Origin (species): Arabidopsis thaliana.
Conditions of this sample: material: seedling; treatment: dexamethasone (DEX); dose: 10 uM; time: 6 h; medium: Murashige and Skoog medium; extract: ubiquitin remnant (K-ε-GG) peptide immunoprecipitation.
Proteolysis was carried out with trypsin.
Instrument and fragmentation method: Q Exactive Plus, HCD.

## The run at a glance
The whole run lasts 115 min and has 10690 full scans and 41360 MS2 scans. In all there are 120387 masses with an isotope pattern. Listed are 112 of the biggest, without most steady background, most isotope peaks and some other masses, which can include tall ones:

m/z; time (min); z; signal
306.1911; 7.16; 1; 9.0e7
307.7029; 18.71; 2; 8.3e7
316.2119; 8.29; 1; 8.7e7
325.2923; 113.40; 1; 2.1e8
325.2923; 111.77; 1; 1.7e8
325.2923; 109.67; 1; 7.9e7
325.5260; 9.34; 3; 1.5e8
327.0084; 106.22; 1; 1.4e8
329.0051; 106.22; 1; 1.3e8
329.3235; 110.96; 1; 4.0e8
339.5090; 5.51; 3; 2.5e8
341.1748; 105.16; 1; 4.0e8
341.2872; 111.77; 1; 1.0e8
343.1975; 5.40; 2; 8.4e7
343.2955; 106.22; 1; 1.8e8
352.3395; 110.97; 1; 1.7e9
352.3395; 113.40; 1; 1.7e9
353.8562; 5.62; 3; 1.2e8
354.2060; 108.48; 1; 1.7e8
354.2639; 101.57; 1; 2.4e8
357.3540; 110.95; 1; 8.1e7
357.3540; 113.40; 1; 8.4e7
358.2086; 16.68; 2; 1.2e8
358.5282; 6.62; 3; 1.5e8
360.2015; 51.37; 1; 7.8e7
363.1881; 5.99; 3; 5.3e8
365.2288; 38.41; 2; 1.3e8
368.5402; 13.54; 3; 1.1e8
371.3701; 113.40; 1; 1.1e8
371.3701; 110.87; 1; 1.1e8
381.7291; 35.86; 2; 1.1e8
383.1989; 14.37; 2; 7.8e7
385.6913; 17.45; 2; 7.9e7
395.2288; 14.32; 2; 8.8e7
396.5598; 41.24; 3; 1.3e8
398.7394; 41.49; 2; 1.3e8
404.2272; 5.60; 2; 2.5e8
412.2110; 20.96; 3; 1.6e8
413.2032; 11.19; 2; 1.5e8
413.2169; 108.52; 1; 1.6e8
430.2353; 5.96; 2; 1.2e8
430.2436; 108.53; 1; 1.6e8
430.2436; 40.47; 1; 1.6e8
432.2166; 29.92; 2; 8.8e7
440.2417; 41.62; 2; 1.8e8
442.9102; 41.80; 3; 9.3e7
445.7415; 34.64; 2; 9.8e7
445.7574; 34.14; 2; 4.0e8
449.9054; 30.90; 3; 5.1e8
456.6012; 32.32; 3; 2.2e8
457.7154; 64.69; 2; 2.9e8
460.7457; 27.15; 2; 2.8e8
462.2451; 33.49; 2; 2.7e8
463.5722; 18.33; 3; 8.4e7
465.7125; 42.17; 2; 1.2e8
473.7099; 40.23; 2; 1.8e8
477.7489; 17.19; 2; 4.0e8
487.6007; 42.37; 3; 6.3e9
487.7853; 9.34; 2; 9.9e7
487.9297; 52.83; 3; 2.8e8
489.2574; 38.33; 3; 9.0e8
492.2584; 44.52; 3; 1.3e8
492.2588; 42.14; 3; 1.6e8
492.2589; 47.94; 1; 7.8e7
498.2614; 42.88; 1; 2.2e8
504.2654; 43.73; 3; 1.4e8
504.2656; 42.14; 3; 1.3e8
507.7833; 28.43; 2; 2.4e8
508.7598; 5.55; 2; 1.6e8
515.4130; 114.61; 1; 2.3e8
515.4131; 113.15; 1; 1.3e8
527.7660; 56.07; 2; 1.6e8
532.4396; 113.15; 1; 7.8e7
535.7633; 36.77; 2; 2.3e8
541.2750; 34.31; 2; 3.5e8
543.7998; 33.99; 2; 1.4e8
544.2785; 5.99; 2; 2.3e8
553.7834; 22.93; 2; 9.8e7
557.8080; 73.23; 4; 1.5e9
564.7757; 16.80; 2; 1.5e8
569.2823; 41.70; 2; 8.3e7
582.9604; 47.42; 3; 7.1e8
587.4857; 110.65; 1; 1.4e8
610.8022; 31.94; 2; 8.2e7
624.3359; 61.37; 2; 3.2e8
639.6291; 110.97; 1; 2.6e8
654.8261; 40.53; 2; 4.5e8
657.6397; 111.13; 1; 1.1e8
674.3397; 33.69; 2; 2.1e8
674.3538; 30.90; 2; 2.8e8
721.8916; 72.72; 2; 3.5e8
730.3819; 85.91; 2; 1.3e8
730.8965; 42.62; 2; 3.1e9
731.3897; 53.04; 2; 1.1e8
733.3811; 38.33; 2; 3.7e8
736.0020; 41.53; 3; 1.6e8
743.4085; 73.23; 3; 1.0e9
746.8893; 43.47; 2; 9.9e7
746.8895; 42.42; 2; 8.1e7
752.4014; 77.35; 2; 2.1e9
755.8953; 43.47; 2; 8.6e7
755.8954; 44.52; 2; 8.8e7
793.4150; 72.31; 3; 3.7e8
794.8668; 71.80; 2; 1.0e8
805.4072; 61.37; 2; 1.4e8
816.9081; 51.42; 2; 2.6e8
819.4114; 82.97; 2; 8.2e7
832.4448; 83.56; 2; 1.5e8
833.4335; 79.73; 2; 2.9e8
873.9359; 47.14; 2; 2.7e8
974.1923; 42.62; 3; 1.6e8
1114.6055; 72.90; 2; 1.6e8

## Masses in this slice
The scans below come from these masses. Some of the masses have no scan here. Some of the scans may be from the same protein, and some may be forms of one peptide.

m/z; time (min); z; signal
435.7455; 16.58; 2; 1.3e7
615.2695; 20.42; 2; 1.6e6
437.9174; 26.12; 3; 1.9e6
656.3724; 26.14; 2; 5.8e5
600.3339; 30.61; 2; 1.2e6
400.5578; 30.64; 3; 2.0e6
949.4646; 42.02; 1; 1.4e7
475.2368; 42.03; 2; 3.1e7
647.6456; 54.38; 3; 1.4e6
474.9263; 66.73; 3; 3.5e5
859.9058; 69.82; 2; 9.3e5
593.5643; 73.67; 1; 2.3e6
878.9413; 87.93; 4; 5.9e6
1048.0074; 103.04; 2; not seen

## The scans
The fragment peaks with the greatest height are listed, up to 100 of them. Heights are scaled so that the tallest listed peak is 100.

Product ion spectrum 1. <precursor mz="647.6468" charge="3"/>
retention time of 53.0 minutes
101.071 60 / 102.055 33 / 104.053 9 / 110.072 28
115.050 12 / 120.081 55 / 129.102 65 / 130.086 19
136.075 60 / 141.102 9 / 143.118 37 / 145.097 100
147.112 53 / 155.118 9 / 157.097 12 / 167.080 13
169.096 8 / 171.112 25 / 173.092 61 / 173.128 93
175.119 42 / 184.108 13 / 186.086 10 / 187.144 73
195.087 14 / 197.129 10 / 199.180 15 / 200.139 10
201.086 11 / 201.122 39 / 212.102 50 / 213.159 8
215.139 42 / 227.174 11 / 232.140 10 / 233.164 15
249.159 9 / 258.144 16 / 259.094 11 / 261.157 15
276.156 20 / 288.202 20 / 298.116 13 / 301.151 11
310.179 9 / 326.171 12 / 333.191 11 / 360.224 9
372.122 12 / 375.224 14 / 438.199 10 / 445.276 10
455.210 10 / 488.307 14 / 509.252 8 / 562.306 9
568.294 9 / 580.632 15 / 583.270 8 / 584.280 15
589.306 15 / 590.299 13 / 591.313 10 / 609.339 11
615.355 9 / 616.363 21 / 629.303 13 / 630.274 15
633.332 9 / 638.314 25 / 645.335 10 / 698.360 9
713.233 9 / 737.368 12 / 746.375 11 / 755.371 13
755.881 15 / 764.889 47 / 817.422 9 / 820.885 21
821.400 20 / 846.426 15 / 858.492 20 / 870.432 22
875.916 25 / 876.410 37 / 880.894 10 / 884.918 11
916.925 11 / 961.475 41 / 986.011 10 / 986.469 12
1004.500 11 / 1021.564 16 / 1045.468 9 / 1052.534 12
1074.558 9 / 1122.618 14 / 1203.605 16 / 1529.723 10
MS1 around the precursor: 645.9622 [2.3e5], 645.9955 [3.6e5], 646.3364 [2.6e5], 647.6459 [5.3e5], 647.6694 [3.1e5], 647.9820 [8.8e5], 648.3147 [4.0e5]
Suggested sequence: TAQMEEETYK(gg)QLVEK
Estimated probability: 99%
Annotation: 147.112 [y1]; 276.156 [y2]; 375.224 [y3]; 488.307 [y4]; 616.363 [y5]; 858.492 [y6]; 1021.564 [y7]; 1122.618 [y8]; 755.371 [y11++]; 820.885 [y12++]; 884.918 [y13++]; 173.092 [b2]; 301.151 [b3]; 129.102 [y1-H2O]; 130.086 [y1-NH3]; 258.144 [y2-H2O]; 746.375 [y11-H2O++]; 875.916 [y13-H2O++]; 876.410 [y13-NH3++]; 145.097 [a2]; 101.071 [Imm-Q]; 102.055 [Imm-E]; 104.053 [Imm-M]; 136.075 [Imm-Y]

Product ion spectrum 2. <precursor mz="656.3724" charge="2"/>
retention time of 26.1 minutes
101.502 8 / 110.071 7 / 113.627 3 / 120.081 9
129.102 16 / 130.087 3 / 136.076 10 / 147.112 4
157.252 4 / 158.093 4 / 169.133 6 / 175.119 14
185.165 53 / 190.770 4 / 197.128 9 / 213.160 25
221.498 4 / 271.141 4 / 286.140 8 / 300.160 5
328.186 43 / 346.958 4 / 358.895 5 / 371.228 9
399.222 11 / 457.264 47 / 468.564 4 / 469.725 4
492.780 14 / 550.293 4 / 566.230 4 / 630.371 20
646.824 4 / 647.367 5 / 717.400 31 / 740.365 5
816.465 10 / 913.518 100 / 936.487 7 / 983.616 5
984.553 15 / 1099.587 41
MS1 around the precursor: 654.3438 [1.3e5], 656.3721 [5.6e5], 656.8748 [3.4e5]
Suggested sequence: LVDAPVSGGVK(gg)R
Estimated probability: 99%
Annotation: 175.119 [y1]; 630.371 [y5]; 717.400 [y6]; 816.465 [y7]; 913.518 [y8]; 457.264 [y8++]; 984.553 [y9]; 492.780 [y9++]; 1099.587 [y10]; 550.293 [y10++]; 213.160 [b2]; 328.186 [b3]; 399.222 [b4]; 158.093 [y1-NH3]; 185.165 [a2]; 371.228 [a4]; 647.367 [p-H2O++]; 169.133 [int. PV-CO]; 197.128 [int. PV]; 286.140 [int. VDA]

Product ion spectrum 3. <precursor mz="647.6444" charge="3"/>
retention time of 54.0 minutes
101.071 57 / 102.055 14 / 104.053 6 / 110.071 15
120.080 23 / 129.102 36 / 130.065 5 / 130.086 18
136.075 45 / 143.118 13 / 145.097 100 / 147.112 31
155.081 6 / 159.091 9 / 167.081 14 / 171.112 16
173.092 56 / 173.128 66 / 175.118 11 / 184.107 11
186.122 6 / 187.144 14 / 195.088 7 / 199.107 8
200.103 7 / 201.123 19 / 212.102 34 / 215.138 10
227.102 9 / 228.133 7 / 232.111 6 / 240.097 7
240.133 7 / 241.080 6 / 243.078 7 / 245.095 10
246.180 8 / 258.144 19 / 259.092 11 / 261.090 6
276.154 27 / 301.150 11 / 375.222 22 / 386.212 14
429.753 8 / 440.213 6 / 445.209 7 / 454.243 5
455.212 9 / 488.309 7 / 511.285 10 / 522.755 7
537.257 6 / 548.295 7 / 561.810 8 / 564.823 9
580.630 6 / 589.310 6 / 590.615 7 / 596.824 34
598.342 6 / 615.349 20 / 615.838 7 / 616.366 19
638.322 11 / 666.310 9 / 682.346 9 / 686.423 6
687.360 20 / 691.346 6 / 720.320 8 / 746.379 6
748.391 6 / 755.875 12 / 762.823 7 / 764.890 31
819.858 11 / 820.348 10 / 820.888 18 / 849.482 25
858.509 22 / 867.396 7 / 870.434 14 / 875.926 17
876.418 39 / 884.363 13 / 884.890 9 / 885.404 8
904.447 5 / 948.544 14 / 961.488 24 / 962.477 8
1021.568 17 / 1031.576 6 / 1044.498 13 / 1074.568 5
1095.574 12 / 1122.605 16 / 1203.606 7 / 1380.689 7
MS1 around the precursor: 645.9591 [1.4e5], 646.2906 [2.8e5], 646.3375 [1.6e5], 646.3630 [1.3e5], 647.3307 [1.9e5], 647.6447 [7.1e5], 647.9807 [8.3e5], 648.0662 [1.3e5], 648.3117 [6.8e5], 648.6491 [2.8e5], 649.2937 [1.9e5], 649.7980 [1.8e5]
Same precursor as scan 1. The peaks in common include scan 1's y2, y3, y4, y5, y6, y7, y8 and y12++.
Suggested sequence: TAQMEEETYK(gg)QLVEK
Estimated probability: 99%
Annotation: 147.112 [y1]; 276.154 [y2]; 375.222 [y3]; 488.309 [y4]; 616.366 [y5]; 858.509 [y6]; 429.753 [y6++]; 1021.568 [y7]; 511.285 [y7++]; 1122.605 [y8]; 561.810 [y8++]; 1380.689 [y10]; 820.888 [y12++]; 173.092 [b2]; 301.150 [b3]; 129.102 [y1-H2O]; 130.086 [y1-NH3]; 258.144 [y2-H2O]; 682.346 [y10-NH3++]; 746.379 [y11-H2O++]; 875.926 [y13-H2O++]; 876.418 [y13-NH3++]; 155.081 [b2-H2O]; 145.097 [a2]; 101.071 [Imm-Q]; 102.055 [Imm-E]; 104.053 [Imm-M]; 136.075 [Imm-Y]

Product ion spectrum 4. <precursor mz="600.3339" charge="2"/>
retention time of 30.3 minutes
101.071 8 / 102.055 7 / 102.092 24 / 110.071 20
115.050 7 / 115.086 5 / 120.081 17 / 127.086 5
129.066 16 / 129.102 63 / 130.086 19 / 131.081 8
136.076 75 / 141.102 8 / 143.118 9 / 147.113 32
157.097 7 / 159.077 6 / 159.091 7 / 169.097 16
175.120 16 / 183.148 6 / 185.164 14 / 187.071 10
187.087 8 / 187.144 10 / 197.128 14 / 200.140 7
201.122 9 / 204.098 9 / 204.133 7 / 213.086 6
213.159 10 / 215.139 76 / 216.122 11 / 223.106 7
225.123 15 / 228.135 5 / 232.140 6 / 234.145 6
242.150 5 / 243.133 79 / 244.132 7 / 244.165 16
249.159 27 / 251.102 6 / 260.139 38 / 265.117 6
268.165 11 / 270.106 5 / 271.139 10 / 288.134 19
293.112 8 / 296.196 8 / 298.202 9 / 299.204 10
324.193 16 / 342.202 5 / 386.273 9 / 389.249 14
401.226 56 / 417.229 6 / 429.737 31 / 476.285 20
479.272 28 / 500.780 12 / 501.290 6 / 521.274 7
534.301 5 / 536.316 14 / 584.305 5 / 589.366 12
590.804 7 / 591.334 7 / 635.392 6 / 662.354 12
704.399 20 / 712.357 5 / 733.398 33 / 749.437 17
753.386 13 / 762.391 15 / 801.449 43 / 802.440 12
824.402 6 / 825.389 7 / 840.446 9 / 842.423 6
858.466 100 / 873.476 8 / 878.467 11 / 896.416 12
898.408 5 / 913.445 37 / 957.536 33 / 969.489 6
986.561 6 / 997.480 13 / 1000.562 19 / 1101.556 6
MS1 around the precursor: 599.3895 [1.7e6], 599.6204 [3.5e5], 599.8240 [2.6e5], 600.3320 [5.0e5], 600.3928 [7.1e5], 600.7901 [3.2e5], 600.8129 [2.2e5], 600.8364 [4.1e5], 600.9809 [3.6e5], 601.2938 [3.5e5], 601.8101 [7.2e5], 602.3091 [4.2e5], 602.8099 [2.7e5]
Suggested sequence: ELVGPDLSK(gg)K
Estimated probability: 99%
Annotation: 147.113 [y1]; 389.249 [y2]; 476.285 [y3]; 589.366 [y4]; 704.399 [y5]; 801.449 [y6]; 401.226 [y6++]; 858.466 [y7]; 429.737 [y7++]; 957.536 [y8]; 479.272 [y8++]; 243.133 [b2]; 342.202 [b3]; 129.102 [y1-H2O]; 130.086 [y1-NH3]; 225.123 [b2-H2O]; 324.193 [b3-H2O]; 102.055 [a1]; 215.139 [a2]; 591.334 [p-H2O++]; 270.106 [int. GPD]

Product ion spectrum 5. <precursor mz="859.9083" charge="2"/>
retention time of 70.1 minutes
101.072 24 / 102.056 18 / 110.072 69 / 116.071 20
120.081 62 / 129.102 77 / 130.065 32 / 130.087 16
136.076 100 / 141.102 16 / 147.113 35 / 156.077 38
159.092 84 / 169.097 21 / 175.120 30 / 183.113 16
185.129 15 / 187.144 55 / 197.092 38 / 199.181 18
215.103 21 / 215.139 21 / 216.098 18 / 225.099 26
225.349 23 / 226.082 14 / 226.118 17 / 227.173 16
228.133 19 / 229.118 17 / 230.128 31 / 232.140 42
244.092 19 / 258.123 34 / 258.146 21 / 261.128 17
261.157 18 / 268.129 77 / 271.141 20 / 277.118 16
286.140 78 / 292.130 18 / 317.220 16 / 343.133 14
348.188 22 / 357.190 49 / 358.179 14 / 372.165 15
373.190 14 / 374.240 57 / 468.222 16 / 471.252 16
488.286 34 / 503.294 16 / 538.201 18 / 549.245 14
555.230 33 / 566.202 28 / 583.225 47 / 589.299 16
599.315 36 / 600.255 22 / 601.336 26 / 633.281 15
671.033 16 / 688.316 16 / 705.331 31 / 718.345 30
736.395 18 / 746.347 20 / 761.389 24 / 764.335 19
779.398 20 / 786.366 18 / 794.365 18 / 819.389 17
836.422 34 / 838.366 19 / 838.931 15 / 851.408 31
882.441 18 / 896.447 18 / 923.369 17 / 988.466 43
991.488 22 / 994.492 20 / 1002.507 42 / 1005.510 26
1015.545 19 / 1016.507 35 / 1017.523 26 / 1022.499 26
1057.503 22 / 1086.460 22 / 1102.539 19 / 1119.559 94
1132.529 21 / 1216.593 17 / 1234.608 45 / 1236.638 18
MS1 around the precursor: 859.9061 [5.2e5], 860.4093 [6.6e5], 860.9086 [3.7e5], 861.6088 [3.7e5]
Suggested sequence: WANNNPWGYQNK(gg)L
Estimated probability: 99%
Annotation: 374.240 [y2]; 488.286 [y3]; 779.398 [y5]; 836.422 [y6]; 1022.499 [y7]; 1119.559 [y8]; 258.123 [b2]; 372.165 [b3]; 600.255 [b5]; 794.365 [b12++]; 471.252 [y3-NH3]; 599.315 [y4-NH3]; 819.389 [y6-NH3]; 1102.539 [y8-NH3]; 1216.593 [y9-NH3]; 583.225 [b5-NH3]; 923.369 [b8-NH3]; 1086.460 [b9-NH3]; 230.128 [a2]; 851.408 [p-NH3++]; 343.133 [int. NNN]; 101.072 [Imm-Q]; 136.076 [Imm-Y]; 159.092 [Imm-W]

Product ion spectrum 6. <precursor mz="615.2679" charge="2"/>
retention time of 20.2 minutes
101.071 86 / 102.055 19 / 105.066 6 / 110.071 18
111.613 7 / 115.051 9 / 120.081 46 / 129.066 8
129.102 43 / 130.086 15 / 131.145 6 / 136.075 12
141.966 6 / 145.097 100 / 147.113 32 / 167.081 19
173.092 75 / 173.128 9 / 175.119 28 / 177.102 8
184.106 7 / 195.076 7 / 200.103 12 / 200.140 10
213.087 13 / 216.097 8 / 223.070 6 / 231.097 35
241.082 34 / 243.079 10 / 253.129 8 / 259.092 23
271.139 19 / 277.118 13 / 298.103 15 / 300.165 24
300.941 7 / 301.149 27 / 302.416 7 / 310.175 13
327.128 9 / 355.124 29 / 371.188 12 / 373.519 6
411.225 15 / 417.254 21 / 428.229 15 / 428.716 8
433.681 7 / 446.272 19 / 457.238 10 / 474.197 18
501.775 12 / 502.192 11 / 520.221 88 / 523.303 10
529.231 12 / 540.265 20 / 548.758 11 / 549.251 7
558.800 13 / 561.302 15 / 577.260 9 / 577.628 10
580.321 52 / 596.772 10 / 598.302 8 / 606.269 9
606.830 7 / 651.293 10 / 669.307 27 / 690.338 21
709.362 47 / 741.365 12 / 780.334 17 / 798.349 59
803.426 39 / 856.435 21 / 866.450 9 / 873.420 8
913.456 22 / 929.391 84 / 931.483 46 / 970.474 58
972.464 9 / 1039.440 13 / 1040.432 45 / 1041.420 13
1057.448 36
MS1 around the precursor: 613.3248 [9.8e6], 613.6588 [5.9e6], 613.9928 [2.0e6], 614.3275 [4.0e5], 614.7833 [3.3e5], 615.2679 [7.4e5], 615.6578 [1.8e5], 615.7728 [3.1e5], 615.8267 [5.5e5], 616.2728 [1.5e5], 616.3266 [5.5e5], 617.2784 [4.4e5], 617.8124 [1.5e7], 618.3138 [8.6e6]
Compared with scan 3, the neutral mass is about 711.39 Da lighter. The peaks in common include scan 3's b2, b3 and y1. Moved by the same mass: scan 3's y7 to 310.175 (y2 here), y8 to 411.225 (y3 here), y10 to 669.307 (y5 here).
Suggested sequence: TAQMEEETYK
Estimated probability: 90%
Annotation: 147.113 [y1]; 310.175 [y2]; 411.225 [y3]; 540.265 [y4]; 669.307 [y5]; 798.349 [y6]; 929.391 [y7]; 1057.448 [y8]; 529.231 [y8++]; 173.092 [b2]; 301.149 [b3]; 129.102 [y1-H2O]; 130.086 [y1-NH3]; 651.293 [y5-H2O]; 780.334 [y6-H2O]; 1039.440 [y8-H2O]; 520.221 [y8-H2O++]; 145.097 [a2]; 606.269 [p-H2O++]; 101.071 [Imm-Q]; 102.055 [Imm-E]; 136.075 [Imm-Y]

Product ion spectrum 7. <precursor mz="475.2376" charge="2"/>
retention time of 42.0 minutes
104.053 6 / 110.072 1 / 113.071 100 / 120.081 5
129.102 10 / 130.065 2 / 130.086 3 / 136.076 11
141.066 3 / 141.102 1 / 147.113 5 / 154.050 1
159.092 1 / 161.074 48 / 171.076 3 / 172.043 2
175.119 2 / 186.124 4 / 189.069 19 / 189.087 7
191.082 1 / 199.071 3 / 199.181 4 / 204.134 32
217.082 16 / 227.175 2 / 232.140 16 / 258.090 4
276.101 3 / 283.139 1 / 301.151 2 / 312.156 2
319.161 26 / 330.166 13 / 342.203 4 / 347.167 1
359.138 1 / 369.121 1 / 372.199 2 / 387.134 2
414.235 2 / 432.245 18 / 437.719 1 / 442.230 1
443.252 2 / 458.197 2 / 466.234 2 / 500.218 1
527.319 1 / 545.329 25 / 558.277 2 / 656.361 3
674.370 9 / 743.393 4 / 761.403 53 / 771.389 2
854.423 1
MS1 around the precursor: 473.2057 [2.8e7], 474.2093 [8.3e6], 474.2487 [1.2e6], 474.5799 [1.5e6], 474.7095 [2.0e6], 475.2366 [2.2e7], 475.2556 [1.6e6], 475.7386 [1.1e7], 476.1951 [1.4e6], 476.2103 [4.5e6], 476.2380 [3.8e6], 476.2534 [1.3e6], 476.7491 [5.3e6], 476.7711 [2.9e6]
Suggested sequence: GMSELLDGK
Estimated probability: 99%
Annotation: 147.113 [y1]; 204.134 [y2]; 319.161 [y3]; 432.245 [y4]; 545.329 [y5]; 674.370 [y6]; 761.403 [y7]; 189.069 [b2]; 276.101 [b3]; 129.102 [y1-H2O]; 130.086 [y1-NH3]; 186.124 [y2-H2O]; 301.151 [y3-H2O]; 414.235 [y4-H2O]; 527.319 [y5-H2O]; 656.361 [y6-H2O]; 743.393 [y7-H2O]; 372.199 [y7-H2O++]; 437.719 [y8-H2O++]; 258.090 [b3-H2O]; 387.134 [b4-H2O]; 500.218 [b5-H2O]; 161.074 [a2]; 466.234 [p-H2O++]; 189.087 [int. SE-CO]; 199.071 [int. SE-H2O]; 199.181 [int. LL-CO]; 217.082 [int. SE]; 227.175 [int. LL]; 312.156 [int. SEL-H2O]; 330.166 [int. SEL]; 342.203 [int. LLD]; 443.252 [int. SELL]; 104.053 [Imm-M]

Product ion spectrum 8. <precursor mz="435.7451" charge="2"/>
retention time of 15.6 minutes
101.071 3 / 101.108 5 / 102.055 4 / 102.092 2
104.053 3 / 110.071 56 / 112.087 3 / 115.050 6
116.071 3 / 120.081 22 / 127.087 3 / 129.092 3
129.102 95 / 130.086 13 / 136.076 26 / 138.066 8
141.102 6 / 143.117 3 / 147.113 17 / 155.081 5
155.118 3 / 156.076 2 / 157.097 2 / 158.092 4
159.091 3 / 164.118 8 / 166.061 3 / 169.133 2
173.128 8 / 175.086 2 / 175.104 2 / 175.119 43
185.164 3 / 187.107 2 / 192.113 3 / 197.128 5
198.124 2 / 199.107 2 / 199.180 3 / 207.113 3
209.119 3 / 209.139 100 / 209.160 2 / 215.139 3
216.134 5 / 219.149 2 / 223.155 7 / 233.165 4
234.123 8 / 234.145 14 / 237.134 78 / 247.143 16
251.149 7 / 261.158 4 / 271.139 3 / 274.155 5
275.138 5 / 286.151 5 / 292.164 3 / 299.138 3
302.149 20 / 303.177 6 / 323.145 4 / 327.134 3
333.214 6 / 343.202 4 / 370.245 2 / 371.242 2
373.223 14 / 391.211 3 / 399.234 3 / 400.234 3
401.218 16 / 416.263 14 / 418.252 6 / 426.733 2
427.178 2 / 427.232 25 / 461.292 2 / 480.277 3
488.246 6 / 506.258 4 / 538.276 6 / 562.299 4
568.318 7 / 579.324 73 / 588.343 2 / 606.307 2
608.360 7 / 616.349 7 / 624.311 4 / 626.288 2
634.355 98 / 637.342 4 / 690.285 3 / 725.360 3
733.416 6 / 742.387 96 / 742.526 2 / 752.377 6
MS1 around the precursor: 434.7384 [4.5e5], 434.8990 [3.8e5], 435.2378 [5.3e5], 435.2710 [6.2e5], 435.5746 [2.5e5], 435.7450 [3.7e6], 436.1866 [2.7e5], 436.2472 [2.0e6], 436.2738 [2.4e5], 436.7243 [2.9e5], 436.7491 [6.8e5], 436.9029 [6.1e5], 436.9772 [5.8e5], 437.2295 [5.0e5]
Suggested sequence: HVPGFVSK
Estimated probability: 99%
Annotation: 147.113 [y1]; 234.145 [y2]; 333.214 [y3]; 480.277 [y4]; 634.355 [y6]; 733.416 [y7]; 237.134 [b2]; 391.211 [b4]; 538.276 [b5]; 637.342 [b6]; 129.102 [y1-H2O]; 130.086 [y1-NH3]; 216.134 [y2-H2O]; 616.349 [y6-H2O]; 209.139 [a2]; 426.733 [p-H2O++]; 427.232 [p-NH3++]; 127.087 [int. PG-CO]; 155.081 [int. PG]; 169.133 [int. VP-CO]; 187.107 [int. VS]; 197.128 [int. VP]; 219.149 [int. FV-CO]; 247.143 [int. FV]; 302.149 [int. PGF]; 401.218 [int. VPGF]; 488.246 [int. PGFVS]; 101.108 [Imm-K]; 110.071 [Imm-H]; 120.081 [Imm-F]

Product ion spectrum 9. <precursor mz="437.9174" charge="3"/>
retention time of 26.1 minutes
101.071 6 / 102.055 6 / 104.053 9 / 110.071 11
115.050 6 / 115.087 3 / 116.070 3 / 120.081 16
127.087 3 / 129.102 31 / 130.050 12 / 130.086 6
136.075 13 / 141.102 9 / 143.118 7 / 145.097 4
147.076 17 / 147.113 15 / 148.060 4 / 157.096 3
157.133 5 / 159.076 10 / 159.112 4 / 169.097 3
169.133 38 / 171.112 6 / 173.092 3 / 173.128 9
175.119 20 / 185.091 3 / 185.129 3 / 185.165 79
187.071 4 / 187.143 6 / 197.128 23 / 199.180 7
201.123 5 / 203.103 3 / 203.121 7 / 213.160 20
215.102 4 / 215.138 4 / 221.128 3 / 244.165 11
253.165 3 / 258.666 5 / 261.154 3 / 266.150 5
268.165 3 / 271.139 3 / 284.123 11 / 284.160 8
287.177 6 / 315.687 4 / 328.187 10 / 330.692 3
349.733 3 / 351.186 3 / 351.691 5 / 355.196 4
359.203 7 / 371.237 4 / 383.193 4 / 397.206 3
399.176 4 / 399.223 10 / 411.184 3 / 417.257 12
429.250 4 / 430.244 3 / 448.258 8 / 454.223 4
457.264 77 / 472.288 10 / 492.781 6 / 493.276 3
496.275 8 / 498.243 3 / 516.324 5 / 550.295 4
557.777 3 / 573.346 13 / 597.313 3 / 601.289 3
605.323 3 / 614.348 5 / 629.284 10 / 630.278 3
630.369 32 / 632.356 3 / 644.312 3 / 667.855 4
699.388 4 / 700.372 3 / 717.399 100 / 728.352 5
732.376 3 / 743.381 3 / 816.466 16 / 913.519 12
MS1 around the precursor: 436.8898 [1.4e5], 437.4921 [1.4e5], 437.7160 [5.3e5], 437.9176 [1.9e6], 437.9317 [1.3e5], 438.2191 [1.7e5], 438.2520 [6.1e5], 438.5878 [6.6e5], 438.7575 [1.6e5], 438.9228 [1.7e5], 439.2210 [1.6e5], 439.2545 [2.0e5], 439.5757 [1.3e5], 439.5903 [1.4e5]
The same neutral mass as scan 2, at another charge and at about the same time. The peaks in common include that scan's y1, y5, y6, y7, y8, y8++, y9++ and y10++.
Suggested sequence: LVDAPVSGGVK(gg)R
Estimated probability: 99%
Annotation: 175.119 [y1]; 417.257 [y2]; 516.324 [y3]; 258.666 [y3++]; 573.346 [y4]; 287.177 [y4++]; 630.369 [y5]; 315.687 [y5++]; 717.399 [y6]; 359.203 [y6++]; 816.466 [y7]; 913.519 [y8]; 457.264 [y8++]; 492.781 [y9++]; 550.295 [y10++]; 213.160 [b2]; 328.187 [b3]; 399.223 [b4]; 496.275 [b5]; 699.388 [y6-H2O]; 700.372 [y6-NH3]; 448.258 [y8-H2O++]; 185.165 [a2]; 115.050 [int. GG]; 129.102 [int. GV-CO]; 141.102 [int. AP-CO]; 157.096 [int. GV]; 159.076 [int. DA-CO]; 169.097 [int. AP]; 169.133 [int. PV-CO]; 187.071 [int. DA]; 197.128 [int. PV]; 215.102 [int. VD]; 266.150 [int. PVS-H2O]; 268.165 [int. APV]; 284.123 [int. DAP]; 284.160 [int. PVS]; 355.196 [int. APVS]; 383.193 [int. VDAP]

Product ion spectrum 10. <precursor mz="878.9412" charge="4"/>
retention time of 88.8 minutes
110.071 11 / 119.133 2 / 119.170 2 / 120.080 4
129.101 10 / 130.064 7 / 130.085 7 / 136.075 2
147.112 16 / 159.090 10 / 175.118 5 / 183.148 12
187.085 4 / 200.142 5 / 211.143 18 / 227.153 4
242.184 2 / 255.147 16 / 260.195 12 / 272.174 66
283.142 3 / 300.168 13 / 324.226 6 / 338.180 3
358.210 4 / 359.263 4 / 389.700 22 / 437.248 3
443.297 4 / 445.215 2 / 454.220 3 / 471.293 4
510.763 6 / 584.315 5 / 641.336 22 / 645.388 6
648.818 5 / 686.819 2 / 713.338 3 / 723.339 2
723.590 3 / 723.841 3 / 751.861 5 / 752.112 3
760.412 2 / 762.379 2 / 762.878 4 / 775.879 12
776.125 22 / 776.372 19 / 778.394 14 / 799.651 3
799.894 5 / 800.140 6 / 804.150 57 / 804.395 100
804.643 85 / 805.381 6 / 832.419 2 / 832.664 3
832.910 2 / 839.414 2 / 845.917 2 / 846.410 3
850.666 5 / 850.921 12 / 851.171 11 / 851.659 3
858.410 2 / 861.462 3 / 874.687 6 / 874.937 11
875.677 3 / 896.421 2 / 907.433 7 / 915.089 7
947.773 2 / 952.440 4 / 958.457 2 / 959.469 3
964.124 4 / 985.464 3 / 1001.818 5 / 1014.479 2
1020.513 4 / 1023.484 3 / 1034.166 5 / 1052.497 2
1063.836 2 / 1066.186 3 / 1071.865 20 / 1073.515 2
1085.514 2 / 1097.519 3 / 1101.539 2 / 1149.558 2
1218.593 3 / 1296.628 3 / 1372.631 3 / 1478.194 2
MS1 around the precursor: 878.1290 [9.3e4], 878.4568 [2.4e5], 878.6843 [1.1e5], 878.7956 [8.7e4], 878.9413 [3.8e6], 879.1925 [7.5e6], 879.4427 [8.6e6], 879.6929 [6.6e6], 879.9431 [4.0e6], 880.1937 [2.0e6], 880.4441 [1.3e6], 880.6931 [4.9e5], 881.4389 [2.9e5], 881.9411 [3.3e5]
Suggested sequence: unassigned

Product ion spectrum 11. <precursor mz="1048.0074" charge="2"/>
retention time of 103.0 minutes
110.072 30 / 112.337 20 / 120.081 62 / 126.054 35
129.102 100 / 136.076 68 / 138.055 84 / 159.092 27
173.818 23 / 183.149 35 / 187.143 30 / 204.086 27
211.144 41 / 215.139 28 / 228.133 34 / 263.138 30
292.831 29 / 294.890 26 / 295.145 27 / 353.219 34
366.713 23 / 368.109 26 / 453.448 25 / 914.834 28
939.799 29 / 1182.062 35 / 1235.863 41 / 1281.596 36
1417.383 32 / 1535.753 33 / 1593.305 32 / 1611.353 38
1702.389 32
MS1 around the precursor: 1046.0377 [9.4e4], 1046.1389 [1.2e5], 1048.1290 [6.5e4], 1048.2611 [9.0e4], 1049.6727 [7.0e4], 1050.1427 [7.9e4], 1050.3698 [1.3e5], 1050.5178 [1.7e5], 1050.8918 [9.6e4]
Suggested sequence: unknown

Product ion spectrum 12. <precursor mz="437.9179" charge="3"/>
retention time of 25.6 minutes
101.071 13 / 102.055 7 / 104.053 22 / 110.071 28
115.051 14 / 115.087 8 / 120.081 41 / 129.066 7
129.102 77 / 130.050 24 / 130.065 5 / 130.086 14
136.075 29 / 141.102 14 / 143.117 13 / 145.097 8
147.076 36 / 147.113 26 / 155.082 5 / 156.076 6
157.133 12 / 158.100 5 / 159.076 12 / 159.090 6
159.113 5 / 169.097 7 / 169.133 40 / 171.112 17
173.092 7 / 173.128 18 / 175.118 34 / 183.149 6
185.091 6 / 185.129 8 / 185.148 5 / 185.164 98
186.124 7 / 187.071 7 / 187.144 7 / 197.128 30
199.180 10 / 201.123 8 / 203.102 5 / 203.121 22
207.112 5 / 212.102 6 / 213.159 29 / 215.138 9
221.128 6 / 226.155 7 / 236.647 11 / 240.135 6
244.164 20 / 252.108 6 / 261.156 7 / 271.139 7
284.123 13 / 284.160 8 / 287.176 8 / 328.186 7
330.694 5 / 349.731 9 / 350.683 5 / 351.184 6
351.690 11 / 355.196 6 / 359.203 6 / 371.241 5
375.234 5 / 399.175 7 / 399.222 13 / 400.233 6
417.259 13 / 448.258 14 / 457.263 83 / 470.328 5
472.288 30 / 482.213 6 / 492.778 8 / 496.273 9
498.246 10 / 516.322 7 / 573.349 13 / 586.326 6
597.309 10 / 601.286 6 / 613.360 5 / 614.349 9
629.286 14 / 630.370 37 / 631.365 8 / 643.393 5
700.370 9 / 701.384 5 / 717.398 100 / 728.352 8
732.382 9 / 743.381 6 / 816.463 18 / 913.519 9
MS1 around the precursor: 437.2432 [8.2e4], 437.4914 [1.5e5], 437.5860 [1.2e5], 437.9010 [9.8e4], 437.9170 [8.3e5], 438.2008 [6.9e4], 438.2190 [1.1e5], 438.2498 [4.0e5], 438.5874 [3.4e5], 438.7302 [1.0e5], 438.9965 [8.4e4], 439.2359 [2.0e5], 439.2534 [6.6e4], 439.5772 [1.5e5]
Same precursor as scan 9. Recurring here: that scan's y4++, y5, y6, y6++, y7, y8, y8++ and y9++.
Suggested sequence: LVDAPVSGGVK(gg)R
Estimated probability: 99%
Annotation: 175.118 [y1]; 417.259 [y2]; 516.322 [y3]; 573.349 [y4]; 287.176 [y4++]; 630.370 [y5]; 717.398 [y6]; 359.203 [y6++]; 816.463 [y7]; 913.519 [y8]; 457.263 [y8++]; 492.778 [y9++]; 213.159 [b2]; 328.186 [b3]; 399.222 [b4]; 496.273 [b5]; 400.233 [y2-NH3]; 700.370 [y6-NH3]; 448.258 [y8-H2O++]; 185.164 [a2]; 284.123 [int. DAP]; 284.160 [int. PVS]; 355.196 [int. APVS]

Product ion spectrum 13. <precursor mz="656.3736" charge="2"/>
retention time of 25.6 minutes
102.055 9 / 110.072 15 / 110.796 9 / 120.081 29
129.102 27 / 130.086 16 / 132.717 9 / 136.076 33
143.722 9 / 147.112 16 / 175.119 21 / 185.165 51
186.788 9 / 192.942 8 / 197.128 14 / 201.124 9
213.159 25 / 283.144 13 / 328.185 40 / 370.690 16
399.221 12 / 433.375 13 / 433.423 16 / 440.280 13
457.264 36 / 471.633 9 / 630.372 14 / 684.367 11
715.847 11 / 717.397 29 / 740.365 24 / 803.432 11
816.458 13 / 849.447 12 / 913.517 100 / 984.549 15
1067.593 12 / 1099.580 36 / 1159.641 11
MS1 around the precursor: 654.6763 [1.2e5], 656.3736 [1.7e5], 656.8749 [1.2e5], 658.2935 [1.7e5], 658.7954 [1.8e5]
Same neutral mass as scan 12, at another charge and at about the same time. Shared peaks include scan 12's b3, b4, y1, y5, y6, y7, y8 and y8++.
Suggested sequence: LVDAPVSGGVK(gg)R
Estimated probability: 99%
Annotation: 175.119 [y1]; 630.372 [y5]; 717.397 [y6]; 816.458 [y7]; 913.517 [y8]; 457.264 [y8++]; 984.549 [y9]; 1099.580 [y10]; 213.159 [b2]; 328.185 [b3]; 399.221 [b4]; 185.165 [a2]; 197.128 [int. PV]

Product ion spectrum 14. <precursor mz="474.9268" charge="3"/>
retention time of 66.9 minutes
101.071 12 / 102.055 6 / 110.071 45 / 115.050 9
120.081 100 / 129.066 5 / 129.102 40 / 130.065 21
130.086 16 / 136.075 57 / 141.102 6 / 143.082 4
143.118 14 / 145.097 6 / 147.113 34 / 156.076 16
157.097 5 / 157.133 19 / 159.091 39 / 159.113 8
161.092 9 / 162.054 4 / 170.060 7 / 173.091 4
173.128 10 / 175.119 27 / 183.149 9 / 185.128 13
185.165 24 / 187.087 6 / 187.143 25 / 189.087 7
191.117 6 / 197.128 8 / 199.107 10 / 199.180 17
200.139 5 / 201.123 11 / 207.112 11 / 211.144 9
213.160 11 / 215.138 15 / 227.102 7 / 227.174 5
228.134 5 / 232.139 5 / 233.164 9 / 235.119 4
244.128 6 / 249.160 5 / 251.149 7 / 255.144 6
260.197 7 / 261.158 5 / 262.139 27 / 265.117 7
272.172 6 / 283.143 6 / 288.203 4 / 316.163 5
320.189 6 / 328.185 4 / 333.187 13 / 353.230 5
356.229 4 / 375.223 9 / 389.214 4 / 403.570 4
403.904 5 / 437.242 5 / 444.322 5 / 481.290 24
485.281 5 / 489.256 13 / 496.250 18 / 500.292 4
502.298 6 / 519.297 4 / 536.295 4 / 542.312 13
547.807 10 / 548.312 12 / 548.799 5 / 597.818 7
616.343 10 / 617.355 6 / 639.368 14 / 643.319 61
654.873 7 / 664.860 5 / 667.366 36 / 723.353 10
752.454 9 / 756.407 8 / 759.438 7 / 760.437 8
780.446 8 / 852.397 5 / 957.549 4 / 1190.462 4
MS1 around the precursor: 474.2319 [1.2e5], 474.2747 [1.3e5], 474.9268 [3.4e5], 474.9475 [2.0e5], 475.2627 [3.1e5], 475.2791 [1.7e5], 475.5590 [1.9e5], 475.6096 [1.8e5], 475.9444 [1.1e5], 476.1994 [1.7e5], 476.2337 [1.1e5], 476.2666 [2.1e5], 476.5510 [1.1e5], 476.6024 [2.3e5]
Suggested sequence: RPVQWIFYTGR
Estimated probability: 99%
Annotation: 175.119 [y1]; 232.139 [y2]; 333.187 [y3]; 496.250 [y4]; 643.319 [y5]; 756.407 [y6]; 353.230 [b3]; 481.290 [b4]; 667.366 [b5]; 780.446 [b6]; 316.163 [y3-NH3]; 639.368 [a5]; 752.454 [a6]; 101.071 [Imm-Q]; 120.081 [Imm-F]; 136.075 [Imm-Y]; 159.091 [Imm-W]

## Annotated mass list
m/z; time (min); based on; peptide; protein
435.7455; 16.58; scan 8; HVPGFVSK; PRXIIE
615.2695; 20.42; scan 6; TAQMEEETYK; TIL
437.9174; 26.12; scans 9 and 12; LVDAPVSGGVK(gg)R; T10O22.24 (Q9LM23)
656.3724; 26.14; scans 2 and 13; LVDAPVSGGVK(gg)R; T10O22.24 (Q9LM23)
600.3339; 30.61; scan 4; ELVGPDLSK(gg)K; UGE1
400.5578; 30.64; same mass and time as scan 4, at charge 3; ELVGPDLSK(gg)K; UGE1
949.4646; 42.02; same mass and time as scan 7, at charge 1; GMSELLDGK; T10O22.24 (Q9LM23)
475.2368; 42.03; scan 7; GMSELLDGK; T10O22.24 (Q9LM23)
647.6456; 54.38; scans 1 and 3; TAQMEEETYK(gg)QLVEK; TIL
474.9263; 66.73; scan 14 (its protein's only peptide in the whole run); RPVQWIFYTGR; At4g14100 (rests on one peptide)
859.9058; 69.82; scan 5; WANNNPWGYQNK(gg)L; UGE1
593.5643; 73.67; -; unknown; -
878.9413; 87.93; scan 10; unknown; -
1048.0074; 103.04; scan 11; unknown; -

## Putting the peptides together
- Scans 1, 3 and 6: 2 peptides of Temperature-induced lipocalin-1 (TIL, Q9FGT8). These scans cover residues 130-144 of its 186 residues.
- Scans 2, 7, 9, 12 and 13: 2 peptides of T10O22.24 (Q9LM23). These scans cover residues 151-159 and 471-482 of its 1486 residues.
- Scans 4 and 5: 2 peptides of Bifunctional UDP-glucose 4-epimerase and UDP-xylose 4-epimerase 1 (UGE1, Q42605). These scans cover residues 52-61 and 339-351 of its 351 residues.